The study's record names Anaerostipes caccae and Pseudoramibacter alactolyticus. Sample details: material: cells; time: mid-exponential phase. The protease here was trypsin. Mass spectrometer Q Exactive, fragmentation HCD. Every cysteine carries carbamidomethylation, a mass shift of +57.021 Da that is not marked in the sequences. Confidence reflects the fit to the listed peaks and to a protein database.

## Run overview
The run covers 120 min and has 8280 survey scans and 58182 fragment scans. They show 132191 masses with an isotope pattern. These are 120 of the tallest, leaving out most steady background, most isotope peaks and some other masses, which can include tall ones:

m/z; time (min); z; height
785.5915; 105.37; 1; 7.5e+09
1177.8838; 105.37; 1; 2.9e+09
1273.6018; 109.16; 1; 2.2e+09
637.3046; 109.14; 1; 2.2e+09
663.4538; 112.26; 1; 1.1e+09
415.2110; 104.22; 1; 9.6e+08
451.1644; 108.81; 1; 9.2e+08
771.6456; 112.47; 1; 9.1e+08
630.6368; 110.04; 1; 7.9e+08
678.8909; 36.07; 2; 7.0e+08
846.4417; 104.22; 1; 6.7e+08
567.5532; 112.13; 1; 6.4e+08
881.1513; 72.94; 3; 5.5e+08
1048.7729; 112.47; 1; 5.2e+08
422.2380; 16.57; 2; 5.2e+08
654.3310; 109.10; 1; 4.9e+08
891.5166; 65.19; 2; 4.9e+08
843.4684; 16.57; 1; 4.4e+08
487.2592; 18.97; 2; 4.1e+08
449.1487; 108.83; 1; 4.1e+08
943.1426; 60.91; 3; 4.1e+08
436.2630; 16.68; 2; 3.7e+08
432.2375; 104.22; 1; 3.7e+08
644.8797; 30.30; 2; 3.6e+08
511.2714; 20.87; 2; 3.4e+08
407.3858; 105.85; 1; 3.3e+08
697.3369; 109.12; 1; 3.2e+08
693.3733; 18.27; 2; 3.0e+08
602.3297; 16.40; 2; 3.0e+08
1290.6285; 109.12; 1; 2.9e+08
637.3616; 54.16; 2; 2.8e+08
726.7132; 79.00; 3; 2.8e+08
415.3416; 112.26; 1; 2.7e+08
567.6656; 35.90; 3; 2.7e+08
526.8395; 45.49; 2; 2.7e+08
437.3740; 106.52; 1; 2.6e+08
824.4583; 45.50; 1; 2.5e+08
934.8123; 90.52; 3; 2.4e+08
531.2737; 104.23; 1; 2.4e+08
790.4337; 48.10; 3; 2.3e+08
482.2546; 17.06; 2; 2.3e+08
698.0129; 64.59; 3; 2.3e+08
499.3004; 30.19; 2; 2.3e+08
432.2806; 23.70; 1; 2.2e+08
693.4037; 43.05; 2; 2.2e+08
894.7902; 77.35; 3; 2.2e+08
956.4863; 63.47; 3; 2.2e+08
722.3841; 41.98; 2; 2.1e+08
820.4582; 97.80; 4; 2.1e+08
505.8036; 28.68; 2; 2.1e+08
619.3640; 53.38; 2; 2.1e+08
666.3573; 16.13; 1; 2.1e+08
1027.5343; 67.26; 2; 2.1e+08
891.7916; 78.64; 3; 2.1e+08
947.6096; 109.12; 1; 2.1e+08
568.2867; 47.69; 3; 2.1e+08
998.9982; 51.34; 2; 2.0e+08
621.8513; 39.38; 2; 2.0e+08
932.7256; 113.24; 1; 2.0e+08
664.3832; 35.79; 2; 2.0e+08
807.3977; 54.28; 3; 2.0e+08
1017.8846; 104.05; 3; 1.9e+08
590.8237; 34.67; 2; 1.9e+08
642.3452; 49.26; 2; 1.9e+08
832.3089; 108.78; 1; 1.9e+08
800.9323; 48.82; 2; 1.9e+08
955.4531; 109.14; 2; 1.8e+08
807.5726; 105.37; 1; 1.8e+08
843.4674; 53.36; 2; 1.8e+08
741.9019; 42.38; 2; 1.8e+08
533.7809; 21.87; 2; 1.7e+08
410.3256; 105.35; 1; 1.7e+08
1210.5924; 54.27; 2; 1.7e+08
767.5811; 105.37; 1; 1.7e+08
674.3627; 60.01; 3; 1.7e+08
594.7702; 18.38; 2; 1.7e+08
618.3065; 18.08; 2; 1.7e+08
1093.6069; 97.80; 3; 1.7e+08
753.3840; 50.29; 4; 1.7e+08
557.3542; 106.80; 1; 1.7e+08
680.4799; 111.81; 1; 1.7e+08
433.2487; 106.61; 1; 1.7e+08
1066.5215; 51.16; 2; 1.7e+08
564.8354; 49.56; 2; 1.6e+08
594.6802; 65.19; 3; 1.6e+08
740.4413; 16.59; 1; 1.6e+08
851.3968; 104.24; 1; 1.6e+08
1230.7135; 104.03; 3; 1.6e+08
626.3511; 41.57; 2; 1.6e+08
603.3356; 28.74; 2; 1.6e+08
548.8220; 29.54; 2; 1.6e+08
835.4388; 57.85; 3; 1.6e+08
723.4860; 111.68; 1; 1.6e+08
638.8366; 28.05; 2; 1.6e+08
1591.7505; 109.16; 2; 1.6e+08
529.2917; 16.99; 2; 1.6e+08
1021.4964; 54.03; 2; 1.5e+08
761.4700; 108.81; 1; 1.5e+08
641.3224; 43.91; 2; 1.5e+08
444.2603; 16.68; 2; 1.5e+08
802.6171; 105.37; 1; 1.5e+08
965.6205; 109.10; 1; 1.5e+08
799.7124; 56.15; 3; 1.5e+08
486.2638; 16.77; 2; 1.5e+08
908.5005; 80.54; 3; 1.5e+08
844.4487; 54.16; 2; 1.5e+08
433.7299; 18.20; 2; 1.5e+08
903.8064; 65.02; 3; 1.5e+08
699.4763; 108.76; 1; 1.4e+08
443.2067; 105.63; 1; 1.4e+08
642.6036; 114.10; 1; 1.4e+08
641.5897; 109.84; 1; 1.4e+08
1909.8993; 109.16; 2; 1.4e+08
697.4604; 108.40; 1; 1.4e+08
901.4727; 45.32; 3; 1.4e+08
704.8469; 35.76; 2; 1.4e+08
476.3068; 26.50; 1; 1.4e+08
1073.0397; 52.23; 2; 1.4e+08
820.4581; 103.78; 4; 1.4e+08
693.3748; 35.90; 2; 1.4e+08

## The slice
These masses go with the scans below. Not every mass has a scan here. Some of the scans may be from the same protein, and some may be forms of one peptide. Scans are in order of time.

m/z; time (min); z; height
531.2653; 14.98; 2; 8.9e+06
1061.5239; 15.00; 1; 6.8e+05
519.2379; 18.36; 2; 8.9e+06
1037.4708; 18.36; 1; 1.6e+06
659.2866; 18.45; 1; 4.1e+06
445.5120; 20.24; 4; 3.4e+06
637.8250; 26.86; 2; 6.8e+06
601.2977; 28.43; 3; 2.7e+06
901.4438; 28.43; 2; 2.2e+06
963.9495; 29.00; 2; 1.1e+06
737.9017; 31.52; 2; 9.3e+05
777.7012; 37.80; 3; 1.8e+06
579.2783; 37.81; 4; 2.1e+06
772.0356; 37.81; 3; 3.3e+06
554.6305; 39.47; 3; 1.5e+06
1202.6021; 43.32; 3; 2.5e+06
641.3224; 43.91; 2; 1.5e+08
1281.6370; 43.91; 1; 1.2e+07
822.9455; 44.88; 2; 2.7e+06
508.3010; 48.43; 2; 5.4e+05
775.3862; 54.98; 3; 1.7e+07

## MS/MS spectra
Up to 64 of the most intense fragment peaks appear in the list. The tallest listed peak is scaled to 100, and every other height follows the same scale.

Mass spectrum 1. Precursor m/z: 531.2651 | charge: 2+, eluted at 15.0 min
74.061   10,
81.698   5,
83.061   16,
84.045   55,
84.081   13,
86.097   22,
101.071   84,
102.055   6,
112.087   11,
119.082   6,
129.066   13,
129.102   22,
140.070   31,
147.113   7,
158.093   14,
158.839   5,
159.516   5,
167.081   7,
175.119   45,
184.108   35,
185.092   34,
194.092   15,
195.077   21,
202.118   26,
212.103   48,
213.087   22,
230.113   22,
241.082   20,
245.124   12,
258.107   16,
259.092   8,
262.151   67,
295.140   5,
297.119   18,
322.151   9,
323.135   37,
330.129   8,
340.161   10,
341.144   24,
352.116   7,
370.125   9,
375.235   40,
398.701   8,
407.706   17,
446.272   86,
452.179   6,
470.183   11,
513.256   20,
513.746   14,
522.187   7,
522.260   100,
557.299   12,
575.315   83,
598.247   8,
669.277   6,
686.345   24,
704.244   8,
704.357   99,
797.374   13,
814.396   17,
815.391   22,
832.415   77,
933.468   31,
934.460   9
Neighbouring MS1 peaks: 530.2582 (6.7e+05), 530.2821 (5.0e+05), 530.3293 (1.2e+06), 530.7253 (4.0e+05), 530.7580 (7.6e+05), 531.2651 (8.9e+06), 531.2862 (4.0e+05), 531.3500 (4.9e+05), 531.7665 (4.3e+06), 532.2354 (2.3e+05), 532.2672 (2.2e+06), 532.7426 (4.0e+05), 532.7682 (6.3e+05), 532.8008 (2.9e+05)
Peak identities:
mz,ion
175.119,y1
262.151,y2
375.235,y3
446.272,y4
575.315,y5
704.357,y6
832.415,y7
933.468,y8
230.113,b2
158.093,y1-NH3
245.124,y2-NH3
557.299,y5-H2O
686.345,y6-H2O
815.391,y7-NH3
407.706,y7-H2O²⁺
212.103,b2-H2O
213.087,b2-NH3
340.161,b3-H2O
341.144,b3-NH3
470.183,b4-NH3
598.247,b5-H2O
669.277,b6-H2O
101.071,a1
202.118,a2
522.260,precursor-H2O²⁺
241.082,internal EE-H2O
258.107,internal QE
259.092,internal EE
330.129,internal EEA
74.061,T immonium
84.045,E-H2O immonium
86.097,L/I immonium
102.055,E immonium
112.087,R-NH3 immonium
Suggested sequence: QTQEEAISR (0.99)
Source protein: Pyruvate:ferredoxin oxidoreductase (nifJ, E6MEU9)

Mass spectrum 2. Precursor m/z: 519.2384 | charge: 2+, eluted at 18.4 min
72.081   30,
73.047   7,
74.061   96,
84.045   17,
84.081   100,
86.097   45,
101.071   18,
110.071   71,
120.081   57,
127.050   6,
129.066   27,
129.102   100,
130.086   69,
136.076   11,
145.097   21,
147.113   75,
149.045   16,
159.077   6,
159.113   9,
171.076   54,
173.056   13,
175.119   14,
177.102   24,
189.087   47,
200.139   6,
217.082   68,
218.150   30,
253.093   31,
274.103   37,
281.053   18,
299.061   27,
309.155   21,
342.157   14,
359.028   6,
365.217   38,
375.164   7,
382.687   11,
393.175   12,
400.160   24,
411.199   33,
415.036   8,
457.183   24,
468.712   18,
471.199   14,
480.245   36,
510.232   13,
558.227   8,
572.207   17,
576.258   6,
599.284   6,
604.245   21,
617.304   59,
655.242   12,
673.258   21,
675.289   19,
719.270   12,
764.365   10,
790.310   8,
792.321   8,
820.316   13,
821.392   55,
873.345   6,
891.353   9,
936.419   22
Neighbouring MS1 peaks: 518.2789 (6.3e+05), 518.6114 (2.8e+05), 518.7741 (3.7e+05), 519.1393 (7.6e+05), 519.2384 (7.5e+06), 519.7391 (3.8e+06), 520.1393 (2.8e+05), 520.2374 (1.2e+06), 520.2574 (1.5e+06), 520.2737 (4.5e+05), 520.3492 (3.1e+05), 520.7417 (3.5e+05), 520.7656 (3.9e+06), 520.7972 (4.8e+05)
Peak identities:
mz,ion
147.113,y1
218.150,y2
365.217,y3
480.245,y4
617.304,y5
309.155,y5²⁺
764.365,y6
382.687,y6²⁺
821.392,y7
411.199,y7²⁺
936.419,y8
468.712,y8²⁺
217.082,b2
274.103,b3
558.227,b5
673.258,b6
820.316,b7
891.353,b8
129.102,y1-H2O
130.086,y1-NH3
200.139,y2-H2O
655.242,b6-H2O
873.345,b8-H2O
74.061,a1
189.087,a2
510.232,precursor-H2O²⁺
173.056,internal DG
253.093,internal HD
342.157,internal GFH
400.160,internal FHD
457.183,internal DGFH
471.199,internal HDFA
84.081,K-NH3 immonium
110.071,H immonium
120.081,F immonium
Suggested sequence: TDGFHDFAK (0.99)
Source protein: Elongation factor Ts (tsf, E6MFE2)

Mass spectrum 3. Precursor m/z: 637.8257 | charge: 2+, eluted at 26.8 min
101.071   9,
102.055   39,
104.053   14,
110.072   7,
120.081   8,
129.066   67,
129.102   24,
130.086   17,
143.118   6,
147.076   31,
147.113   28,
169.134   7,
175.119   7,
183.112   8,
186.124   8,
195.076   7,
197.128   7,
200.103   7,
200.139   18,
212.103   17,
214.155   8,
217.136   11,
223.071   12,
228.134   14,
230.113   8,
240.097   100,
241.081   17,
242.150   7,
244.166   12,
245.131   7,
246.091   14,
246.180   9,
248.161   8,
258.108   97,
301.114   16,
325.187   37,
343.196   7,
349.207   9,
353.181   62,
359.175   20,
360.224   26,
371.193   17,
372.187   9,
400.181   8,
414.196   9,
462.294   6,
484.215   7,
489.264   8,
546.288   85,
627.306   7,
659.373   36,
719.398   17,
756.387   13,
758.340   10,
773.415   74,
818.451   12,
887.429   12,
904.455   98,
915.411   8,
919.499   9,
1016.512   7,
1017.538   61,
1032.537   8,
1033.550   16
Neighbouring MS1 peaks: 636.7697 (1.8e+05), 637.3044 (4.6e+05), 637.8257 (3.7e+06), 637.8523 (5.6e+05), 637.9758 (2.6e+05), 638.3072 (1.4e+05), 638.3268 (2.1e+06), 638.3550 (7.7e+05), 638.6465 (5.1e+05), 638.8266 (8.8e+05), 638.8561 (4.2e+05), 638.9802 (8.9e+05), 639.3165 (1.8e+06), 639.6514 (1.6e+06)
Peak identities:
mz,ion
147.113,y1
246.180,y2
360.224,y3
489.264,y4
546.288,y5
659.373,y6
773.415,y7
904.455,y8
1017.538,y9
258.108,b2
371.193,b3
129.102,y1-H2O
130.086,y1-NH3
756.387,y7-NH3
887.429,y8-NH3
240.097,b2-H2O
241.081,b2-NH3
353.181,b3-H2O
102.055,a1
230.113,a2
343.196,a3
200.139,internal NI-CO
214.155,internal QI-CO
217.136,internal IM-CO
228.134,internal NI
242.150,internal QI
245.131,internal IM
246.091,internal MN
301.114,internal GEN
359.175,internal IMN
400.181,internal GENV
414.196,internal NIGE
101.071,Q immonium
104.053,M immonium
Suggested sequence: EQIMNIGENVK (0.99)
Source protein: Elongation factor Ts (tsf, E6MFE2)

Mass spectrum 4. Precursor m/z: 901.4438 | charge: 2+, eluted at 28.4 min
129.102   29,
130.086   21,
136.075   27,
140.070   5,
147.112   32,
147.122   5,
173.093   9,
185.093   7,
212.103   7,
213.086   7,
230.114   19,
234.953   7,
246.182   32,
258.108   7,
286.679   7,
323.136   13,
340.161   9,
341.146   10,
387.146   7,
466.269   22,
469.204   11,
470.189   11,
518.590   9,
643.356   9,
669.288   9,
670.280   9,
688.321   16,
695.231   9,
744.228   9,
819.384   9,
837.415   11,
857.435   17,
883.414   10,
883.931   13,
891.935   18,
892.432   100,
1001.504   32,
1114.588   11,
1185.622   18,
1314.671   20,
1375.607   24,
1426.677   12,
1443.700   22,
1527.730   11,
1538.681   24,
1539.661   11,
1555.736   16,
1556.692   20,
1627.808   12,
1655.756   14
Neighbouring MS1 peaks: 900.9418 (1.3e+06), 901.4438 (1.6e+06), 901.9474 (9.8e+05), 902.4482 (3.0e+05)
Peak identities:
mz,ion
147.112,y1
246.182,y2
466.269,y4
1001.504,y8
1114.588,y9
1185.622,y10
1314.671,y11
1443.700,y12
230.114,b2
129.102,y1-H2O
130.086,y1-NH3
1426.677,y12-NH3
212.103,b2-H2O
213.086,b2-NH3
340.161,b3-H2O
341.146,b3-NH3
469.204,b4-H2O
470.189,b4-NH3
669.288,b6-H2O
1375.607,b12-NH3
688.321,b12-NH3²⁺
1538.681,b13-NH3
819.384,b14-NH3²⁺
891.935,precursor-H2O²⁺
892.432,precursor-NH3²⁺
258.108,internal QE
136.075,Y immonium
Suggested sequence: QTQEEAISRYEGYVK isolated at M+1 (0.99)
Source protein: Pyruvate:ferredoxin oxidoreductase (nifJ, E6MEU9)

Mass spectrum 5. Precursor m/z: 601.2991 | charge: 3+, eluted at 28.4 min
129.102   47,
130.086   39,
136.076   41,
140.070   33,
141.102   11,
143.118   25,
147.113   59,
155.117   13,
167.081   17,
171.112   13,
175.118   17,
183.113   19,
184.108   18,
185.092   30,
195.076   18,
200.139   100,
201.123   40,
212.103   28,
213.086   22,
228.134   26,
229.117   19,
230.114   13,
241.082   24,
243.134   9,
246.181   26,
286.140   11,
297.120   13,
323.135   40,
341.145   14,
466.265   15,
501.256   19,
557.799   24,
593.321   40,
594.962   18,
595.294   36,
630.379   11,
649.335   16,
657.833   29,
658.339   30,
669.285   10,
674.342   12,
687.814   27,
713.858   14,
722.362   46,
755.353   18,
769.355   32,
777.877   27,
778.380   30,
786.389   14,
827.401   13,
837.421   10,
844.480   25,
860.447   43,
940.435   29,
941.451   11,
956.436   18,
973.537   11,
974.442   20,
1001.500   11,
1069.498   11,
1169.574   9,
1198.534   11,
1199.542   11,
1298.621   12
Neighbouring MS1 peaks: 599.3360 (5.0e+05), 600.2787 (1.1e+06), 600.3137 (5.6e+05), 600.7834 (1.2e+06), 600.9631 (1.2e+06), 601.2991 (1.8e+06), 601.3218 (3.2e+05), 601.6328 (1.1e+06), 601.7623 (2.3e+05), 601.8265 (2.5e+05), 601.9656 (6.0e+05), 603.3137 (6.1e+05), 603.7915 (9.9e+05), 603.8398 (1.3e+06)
Peak identities:
mz,ion
147.113,y1
246.181,y2
466.265,y4
1001.500,y8
501.256,y8²⁺
557.799,y9²⁺
593.321,y10²⁺
657.833,y11²⁺
722.362,y12²⁺
786.389,y13²⁺
230.114,b2
129.102,y1-H2O
130.086,y1-NH3
777.877,y13-NH3²⁺
212.103,b2-H2O
213.086,b2-NH3
341.145,b3-NH3
669.285,b6-H2O
687.814,b12-H2O²⁺
769.355,b13-H2O²⁺
594.962,precursor-H2O³⁺
595.294,precursor-NH3³⁺
183.113,internal IS-H2O
201.123,internal IS
136.076,Y immonium
658.339,y11²⁺ 13C
778.380,y13-NH3²⁺ 13C
Suggested sequence: QTQEEAISRYEGYVK isolated at M+1 (0.99)
Source protein: Pyruvate:ferredoxin oxidoreductase (nifJ, E6MEU9)

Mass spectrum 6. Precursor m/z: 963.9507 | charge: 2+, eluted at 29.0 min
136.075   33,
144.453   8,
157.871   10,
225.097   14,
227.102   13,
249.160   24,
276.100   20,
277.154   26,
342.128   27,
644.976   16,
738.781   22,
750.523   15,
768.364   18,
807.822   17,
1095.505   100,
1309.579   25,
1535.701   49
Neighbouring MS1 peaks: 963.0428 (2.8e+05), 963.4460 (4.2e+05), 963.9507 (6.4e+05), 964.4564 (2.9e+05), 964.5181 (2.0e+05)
Peak identities:
mz,ion
1095.505,y9
1309.579,y11
1535.701,y13
768.364,y13²⁺
277.154,b2
249.160,a2
227.102,internal PE
342.128,internal PED
136.075,Y immonium
Suggested sequence: YLNPEDVPAEEVEHER isolated at M+1 (0.85)
Source protein: Elongation factor Ts (tsf, E6MFE2)

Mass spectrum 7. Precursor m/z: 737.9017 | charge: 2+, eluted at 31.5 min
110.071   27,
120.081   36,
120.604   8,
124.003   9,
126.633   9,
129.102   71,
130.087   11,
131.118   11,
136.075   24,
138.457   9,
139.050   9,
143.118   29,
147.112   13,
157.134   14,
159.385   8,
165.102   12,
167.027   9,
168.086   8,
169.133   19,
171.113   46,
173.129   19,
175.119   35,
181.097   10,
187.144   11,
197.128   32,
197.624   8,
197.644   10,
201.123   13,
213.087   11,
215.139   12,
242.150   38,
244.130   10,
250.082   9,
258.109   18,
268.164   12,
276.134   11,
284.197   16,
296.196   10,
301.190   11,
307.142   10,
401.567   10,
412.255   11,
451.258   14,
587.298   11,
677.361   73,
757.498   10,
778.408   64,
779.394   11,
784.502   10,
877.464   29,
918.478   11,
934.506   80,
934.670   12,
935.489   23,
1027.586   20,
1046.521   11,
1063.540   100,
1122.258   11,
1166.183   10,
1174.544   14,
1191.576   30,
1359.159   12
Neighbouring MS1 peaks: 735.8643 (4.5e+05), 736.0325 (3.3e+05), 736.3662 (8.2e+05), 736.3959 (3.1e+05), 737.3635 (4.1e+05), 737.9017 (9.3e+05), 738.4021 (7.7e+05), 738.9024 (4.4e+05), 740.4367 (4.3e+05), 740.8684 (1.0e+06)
Peak identities:
mz,ion
175.119,y1
677.361,y5
778.408,y6
934.506,y8
1063.540,y9
171.113,b2
284.197,b3
412.255,b4
1046.521,y9-NH3
587.298,y10-H2O²⁺
143.118,a2
173.129,internal VT-CO
201.123,internal VT
242.150,internal LQ
258.109,internal QE
136.075,Y immonium
Suggested sequence: VALQEGVTPEYIR (0.99)
Source protein: Phosphomethylpyrimidine synthase (thiC, E6MHU6)

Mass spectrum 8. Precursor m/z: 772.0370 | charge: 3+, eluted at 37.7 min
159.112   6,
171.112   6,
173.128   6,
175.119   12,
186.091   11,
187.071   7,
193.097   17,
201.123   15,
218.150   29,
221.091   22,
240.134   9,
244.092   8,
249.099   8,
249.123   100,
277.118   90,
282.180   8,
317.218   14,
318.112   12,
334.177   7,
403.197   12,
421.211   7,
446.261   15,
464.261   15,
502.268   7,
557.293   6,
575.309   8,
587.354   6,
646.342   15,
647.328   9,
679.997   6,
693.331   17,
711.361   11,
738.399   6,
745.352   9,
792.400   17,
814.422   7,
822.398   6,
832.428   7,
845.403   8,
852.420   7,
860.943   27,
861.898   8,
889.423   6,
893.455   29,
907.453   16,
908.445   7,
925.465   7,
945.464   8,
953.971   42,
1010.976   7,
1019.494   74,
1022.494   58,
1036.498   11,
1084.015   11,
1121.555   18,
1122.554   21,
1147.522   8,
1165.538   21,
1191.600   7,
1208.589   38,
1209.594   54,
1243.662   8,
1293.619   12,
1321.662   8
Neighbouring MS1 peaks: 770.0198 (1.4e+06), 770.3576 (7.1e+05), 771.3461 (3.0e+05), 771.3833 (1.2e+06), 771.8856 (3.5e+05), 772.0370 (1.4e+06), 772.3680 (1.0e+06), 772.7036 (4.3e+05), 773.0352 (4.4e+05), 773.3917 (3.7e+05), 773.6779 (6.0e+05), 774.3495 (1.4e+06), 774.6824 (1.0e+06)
Peak identities:
mz,ion
218.150,y2
317.218,y3
159.112,y3²⁺
446.261,y4
575.309,y5
646.342,y6
907.453,y8
1036.498,y9
1165.538,y10
1293.619,y11
647.328,y11²⁺
711.361,y12²⁺
832.428,y14²⁺
860.943,y15²⁺
925.465,y16²⁺
953.971,y17²⁺
1019.494,y18²⁺
679.997,y18³⁺
1084.015,y19²⁺
277.118,b2
201.123,y2-NH3
557.293,y5-H2O
1147.522,y10-H2O
852.420,y15-NH3²⁺
945.464,y17-NH3²⁺
1010.976,y18-NH3²⁺
861.898,b15-NH3²⁺
249.123,a2
171.112,internal GL
187.071,internal GE
244.092,internal EN
318.112,internal EMG
Suggested sequence: FEMGEGLEKKEENFAEEVAK (0.99)
Source protein: Elongation factor Ts (tsf, E6MFE2)
Looks chimeric with: GYISVETVNDAAFR, charge 2, m/z 771.39; its peaks: y1 175.119, b2 221.091, b3 334.177, b4 421.211, y4 464.261, y6 693.331, y7 792.400, y9 1022.494, y10 1121.555, y11 1208.589

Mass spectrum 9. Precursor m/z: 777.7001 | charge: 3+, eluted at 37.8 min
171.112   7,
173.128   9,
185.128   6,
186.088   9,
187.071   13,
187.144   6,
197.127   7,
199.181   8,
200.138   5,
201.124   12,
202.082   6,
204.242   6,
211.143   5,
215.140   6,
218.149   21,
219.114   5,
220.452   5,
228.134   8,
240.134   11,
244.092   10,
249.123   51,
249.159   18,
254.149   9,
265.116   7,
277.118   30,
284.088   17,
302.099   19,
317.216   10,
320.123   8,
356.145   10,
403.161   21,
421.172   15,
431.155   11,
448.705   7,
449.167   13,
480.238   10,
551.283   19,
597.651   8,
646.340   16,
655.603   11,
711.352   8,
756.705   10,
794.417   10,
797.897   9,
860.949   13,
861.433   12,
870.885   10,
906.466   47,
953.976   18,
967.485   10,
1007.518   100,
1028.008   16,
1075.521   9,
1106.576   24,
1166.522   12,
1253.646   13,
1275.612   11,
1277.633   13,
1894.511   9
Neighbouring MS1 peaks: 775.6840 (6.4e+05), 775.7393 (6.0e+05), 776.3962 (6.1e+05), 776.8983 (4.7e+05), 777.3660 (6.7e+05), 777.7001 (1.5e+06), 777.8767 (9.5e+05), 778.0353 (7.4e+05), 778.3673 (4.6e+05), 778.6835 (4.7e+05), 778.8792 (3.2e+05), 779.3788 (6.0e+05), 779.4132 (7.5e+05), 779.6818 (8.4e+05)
Peak identities:
mz,ion
218.149,y2
317.216,y3
646.340,y6
860.949,y15²⁺
953.976,y17²⁺
277.118,b2
200.138,y2-H2O
201.124,y2-NH3
1275.612,y11-H2O
249.123,a2
244.092,internal GEG
Suggested sequence: FEM(ox)GEGLEKKEENFAEEVAK isolated at M+1 (0.80) / FEM(ox)GEGLEKKEEN(deam)FAEEVAK (0.10)
Source protein: Elongation factor Ts (tsf, E6MFE2)

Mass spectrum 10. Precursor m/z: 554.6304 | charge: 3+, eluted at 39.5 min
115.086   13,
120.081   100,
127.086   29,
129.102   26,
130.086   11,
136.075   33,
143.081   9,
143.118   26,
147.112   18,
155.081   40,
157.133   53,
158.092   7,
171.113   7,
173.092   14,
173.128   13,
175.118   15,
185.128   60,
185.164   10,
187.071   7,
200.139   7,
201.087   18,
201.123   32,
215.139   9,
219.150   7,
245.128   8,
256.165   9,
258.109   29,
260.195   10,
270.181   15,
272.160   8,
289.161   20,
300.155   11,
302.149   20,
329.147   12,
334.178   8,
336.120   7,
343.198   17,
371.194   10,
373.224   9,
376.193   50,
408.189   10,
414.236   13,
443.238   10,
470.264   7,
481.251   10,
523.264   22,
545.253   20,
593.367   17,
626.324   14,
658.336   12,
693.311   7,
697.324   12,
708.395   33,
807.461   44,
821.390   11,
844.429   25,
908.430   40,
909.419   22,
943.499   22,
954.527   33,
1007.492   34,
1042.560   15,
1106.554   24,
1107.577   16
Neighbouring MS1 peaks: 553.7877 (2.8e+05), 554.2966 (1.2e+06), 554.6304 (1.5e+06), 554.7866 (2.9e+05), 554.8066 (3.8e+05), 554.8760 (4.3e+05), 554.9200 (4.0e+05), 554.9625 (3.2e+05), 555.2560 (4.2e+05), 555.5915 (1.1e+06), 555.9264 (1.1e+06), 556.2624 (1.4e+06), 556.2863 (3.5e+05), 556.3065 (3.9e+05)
Peak identities:
mz,ion
147.112,y1
408.189,y4
545.253,y5
658.336,y6
821.390,y7
908.430,y8
1007.492,y9
1106.554,y10
185.128,b2
256.165,b3
129.102,y1-H2O
130.086,y1-NH3
481.251,y5-CH4SO
844.429,y8-CH4SO
943.499,y9-CH4SO
1042.560,y10-CH4SO
157.133,a2
258.109,internal AEG
270.181,internal GIV
300.155,internal EGI
329.147,internal AAEG
371.194,internal AEGI
136.075,Y immonium
Suggested sequence: IAAEGIVVSYIHM(ox)GGK isolated at M+1 (0.99)
Source protein: Elongation factor Ts (tsf, E6MFE2)

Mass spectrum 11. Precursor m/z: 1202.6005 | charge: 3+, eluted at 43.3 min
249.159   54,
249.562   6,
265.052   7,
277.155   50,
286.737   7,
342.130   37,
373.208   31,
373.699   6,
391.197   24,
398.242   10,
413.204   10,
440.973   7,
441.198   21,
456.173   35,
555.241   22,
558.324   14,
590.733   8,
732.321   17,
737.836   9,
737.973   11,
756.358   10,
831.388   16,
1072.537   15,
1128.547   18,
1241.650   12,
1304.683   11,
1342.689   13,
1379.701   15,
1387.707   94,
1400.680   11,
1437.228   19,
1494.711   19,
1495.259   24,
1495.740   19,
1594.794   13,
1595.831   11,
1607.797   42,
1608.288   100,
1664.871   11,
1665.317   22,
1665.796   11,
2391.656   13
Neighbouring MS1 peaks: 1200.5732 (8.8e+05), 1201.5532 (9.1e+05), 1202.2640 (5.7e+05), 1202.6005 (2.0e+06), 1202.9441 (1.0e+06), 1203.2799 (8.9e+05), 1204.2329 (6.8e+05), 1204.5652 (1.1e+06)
Peak identities:
mz,ion
373.208,y3
558.324,y5
1241.650,y11
1342.689,y12
1387.707,y24²⁺
1437.228,y25²⁺
1607.797,y28²⁺
277.155,b2
391.197,b3
732.321,b6
831.388,b7
1665.317,b29²⁺
1608.288,b28-NH3²⁺
249.159,a2
342.130,internal PED
441.198,internal PEDV
456.173,internal NPED
Suggested sequence: YLNPEDVPAEEVEHEREILTIQAQNEGKPEK isolated at M+1 (0.90)
Source protein: Elongation factor Ts (tsf, E6MFE2)

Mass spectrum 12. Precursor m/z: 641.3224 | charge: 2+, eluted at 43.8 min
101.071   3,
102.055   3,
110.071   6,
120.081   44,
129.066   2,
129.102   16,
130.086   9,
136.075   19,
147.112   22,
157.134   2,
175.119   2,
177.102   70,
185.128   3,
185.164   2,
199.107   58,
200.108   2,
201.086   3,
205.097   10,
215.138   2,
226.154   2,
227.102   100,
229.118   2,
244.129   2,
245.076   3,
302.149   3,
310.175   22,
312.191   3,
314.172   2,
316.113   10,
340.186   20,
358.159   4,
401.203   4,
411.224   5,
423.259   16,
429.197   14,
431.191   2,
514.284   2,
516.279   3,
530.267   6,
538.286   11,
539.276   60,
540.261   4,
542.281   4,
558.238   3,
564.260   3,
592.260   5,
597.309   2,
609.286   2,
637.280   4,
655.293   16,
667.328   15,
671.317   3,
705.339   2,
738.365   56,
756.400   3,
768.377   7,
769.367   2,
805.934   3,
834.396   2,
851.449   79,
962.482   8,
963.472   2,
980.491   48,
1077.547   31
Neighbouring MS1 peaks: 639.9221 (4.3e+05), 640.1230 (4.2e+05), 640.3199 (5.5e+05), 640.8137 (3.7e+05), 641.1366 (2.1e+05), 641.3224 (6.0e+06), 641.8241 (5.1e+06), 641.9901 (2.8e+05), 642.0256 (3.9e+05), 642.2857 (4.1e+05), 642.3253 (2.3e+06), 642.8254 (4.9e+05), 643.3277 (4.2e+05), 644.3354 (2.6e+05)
Peak identities:
mz,ion
147.112,y1
310.175,y2
423.259,y3
538.286,y4
667.328,y5
738.365,y6
851.449,y7
980.491,y8
1077.547,y9
539.276,y9²⁺
205.097,b2
302.149,b3
431.191,b4
129.102,y1-H2O
130.086,y1-NH3
962.482,y8-H2O
963.472,y8-NH3
530.267,y9-H2O²⁺
177.102,a2
157.134,internal IA-CO
185.128,internal IA
199.107,internal PE-CO
201.086,internal AE
227.102,internal PE
229.118,internal DL
245.076,internal ED
314.172,internal EIA
316.113,internal AED
340.186,internal PEI
358.159,internal EDL
411.224,internal PEIA
429.197,internal IAED
540.261,internal PEIAE
655.293,internal PEIAED
102.055,E immonium
120.081,F immonium
136.075,Y immonium
200.108,internal PE-CO 13C
Suggested sequence: GFPEIAEDLYK (0.99)
Source protein: Pyruvate:ferredoxin oxidoreductase (nifJ, E6MEU9)

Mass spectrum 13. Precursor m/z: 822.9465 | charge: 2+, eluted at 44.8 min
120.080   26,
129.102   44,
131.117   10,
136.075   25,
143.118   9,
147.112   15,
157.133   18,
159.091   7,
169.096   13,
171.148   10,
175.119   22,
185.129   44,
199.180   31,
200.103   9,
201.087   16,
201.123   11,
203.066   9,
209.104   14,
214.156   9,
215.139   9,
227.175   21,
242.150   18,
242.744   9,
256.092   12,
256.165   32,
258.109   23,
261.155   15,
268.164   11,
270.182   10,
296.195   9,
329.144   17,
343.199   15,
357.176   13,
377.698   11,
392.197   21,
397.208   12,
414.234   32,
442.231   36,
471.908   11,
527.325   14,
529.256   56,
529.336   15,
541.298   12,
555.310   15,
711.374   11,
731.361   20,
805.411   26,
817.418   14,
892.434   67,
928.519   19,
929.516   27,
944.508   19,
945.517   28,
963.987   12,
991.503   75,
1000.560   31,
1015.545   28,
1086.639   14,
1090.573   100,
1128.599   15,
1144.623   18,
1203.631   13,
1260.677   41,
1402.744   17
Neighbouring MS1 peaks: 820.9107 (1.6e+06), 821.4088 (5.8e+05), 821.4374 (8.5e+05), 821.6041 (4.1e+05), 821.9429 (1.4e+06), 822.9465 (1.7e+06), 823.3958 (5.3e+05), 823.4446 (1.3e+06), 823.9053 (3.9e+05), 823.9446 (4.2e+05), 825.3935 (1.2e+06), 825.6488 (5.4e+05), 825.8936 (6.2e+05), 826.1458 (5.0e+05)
Peak identities:
mz,ion
147.112,y1
261.155,y3
392.197,y4
529.256,y5
805.411,y7
892.434,y8
991.503,y9
1090.573,y10
1260.677,y12
185.129,b2
256.165,b3
442.231,b5
555.310,b6
129.102,y1-H2O
157.133,a2
414.234,a5
201.087,internal AE
258.109,internal AEG
270.182,internal GIV
329.144,internal AAEG
136.075,Y immonium
Suggested sequence: IAAEGIVVSYIHMGGK (0.99)
Source protein: Elongation factor Ts (tsf, E6MFE2)

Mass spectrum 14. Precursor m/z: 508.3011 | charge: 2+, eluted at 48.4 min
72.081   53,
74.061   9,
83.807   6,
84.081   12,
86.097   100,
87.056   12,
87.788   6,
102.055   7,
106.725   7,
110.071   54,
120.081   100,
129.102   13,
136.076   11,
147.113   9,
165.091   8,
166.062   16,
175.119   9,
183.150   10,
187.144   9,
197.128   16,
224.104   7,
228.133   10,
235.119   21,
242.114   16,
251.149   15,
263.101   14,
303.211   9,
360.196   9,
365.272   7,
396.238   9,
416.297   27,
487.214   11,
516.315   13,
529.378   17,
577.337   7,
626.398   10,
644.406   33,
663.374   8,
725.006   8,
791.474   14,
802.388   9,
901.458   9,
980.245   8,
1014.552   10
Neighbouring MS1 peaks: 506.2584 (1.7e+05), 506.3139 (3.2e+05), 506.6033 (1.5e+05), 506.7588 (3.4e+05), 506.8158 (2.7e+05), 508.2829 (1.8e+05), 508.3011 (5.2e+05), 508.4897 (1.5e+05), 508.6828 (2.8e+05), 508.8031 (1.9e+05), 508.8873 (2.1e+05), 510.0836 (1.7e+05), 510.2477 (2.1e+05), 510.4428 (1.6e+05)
Peak identities:
mz,ion
147.113,y1
303.211,y2
416.297,y3
529.378,y4
644.406,y5
791.474,y6
396.238,y6²⁺
487.214,b4
129.102,y1-H2O
626.398,y5-H2O
197.128,a2
263.101,internal FD
84.081,K-NH3 immonium
86.097,L/I immonium
120.081,F immonium
Suggested sequence: (pyro)-QLFDILRK (0.95)
Source protein: Phosphomethylpyrimidine synthase (thiC, E6MHU6)

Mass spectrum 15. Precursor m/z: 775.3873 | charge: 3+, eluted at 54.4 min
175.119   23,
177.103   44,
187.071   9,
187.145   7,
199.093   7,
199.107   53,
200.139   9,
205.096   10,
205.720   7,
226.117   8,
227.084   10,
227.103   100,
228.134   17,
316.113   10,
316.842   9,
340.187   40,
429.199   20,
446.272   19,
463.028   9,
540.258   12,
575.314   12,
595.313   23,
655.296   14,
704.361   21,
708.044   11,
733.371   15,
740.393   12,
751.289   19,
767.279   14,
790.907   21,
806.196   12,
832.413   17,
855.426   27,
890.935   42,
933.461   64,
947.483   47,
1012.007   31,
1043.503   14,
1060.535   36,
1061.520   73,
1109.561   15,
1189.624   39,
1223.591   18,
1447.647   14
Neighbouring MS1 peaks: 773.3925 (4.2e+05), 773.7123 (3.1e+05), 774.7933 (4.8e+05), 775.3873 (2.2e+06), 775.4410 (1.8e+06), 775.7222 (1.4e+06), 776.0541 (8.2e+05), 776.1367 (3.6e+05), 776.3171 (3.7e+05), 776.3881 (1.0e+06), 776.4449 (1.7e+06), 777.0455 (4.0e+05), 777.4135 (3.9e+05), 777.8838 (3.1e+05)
Compared with scan 12, this peptide measures about 1042.51 Da heavier. Shared peaks include that scan's b2. Moved by the same mass, divided by the ion's charge: that scan's y1 to 1189.624 (y10 here), y9²⁺ to 1060.535 (y18²⁺ here).
Peak identities:
mz,ion
175.119,y1
446.272,y4
575.314,y5
704.361,y6
832.413,y7
933.461,y8
1061.520,y9
1189.624,y10
595.313,y10²⁺
733.371,y12²⁺
790.907,y13²⁺
855.426,y14²⁺
890.935,y15²⁺
947.483,y16²⁺
1012.007,y17²⁺
1060.535,y18²⁺
205.096,b2
1043.503,y9-H2O
177.103,a2
199.107,internal PE-CO
227.103,internal PE
316.113,internal AED
340.187,internal PEI
429.199,internal IAED
655.296,internal PEIAED
Suggested sequence: GFPEIAEDLYKQTQEEAISR (0.99)
Source protein: Pyruvate:ferredoxin oxidoreductase (nifJ, E6MEU9)

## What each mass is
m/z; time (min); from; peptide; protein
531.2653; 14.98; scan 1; QTQEEAISR; nifJ
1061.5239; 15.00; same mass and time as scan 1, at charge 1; QTQEEAISR; nifJ
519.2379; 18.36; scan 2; TDGFHDFAK; tsf
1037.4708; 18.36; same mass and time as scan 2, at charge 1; TDGFHDFAK; tsf
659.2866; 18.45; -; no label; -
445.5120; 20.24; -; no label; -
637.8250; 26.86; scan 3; EQIMNIGENVK; tsf
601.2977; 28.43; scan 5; QTQEEAISRYEGYVK isolated at M+1; nifJ
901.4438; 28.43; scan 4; QTQEEAISRYEGYVK isolated at M+1; nifJ
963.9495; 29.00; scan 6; YLNPEDVPAEEVEHER isolated at M+1; tsf
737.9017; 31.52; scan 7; VALQEGVTPEYIR; thiC
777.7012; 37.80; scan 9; FEM(ox)GEGLEKKEENFAEEVAK isolated at M+1 (uncertain); tsf
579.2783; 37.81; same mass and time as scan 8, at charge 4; FEMGEGLEKKEENFAEEVAK; tsf
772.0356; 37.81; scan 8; FEMGEGLEKKEENFAEEVAK; tsf
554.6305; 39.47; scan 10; IAAEGIVVSYIHM(ox)GGK isolated at M+1; tsf
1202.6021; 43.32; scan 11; YLNPEDVPAEEVEHEREILTIQAQNEGKPEK isolated at M+1; tsf
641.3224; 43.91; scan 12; GFPEIAEDLYK; nifJ
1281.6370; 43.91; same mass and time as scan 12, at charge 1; GFPEIAEDLYK; nifJ
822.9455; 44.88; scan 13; IAAEGIVVSYIHMGGK; tsf
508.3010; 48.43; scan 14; (pyro)-QLFDILRK; thiC
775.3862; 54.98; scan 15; GFPEIAEDLYKQTQEEAISR; nifJ

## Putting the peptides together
- Scans 1, 4, 5, 12 and 15: 4 peptides of Pyruvate:ferredoxin oxidoreductase (nifJ, E6MEU9). These scans cover residues 1147-1172 of its 1175 residues.
- Scans 2, 3, 6, 8, 9, 10, 11 and 13: 6 peptides of Elongation factor Ts (tsf, E6MFE2). These scans cover residues 55-70, 87-95, 108-138, 176-186 and 193-212 of its 216 residues.
- Scans 7 and 14: 2 peptides of Phosphomethylpyrimidine synthase (thiC, E6MHU6). These scans cover residues 20-32 and 170-177 of its 430 residues.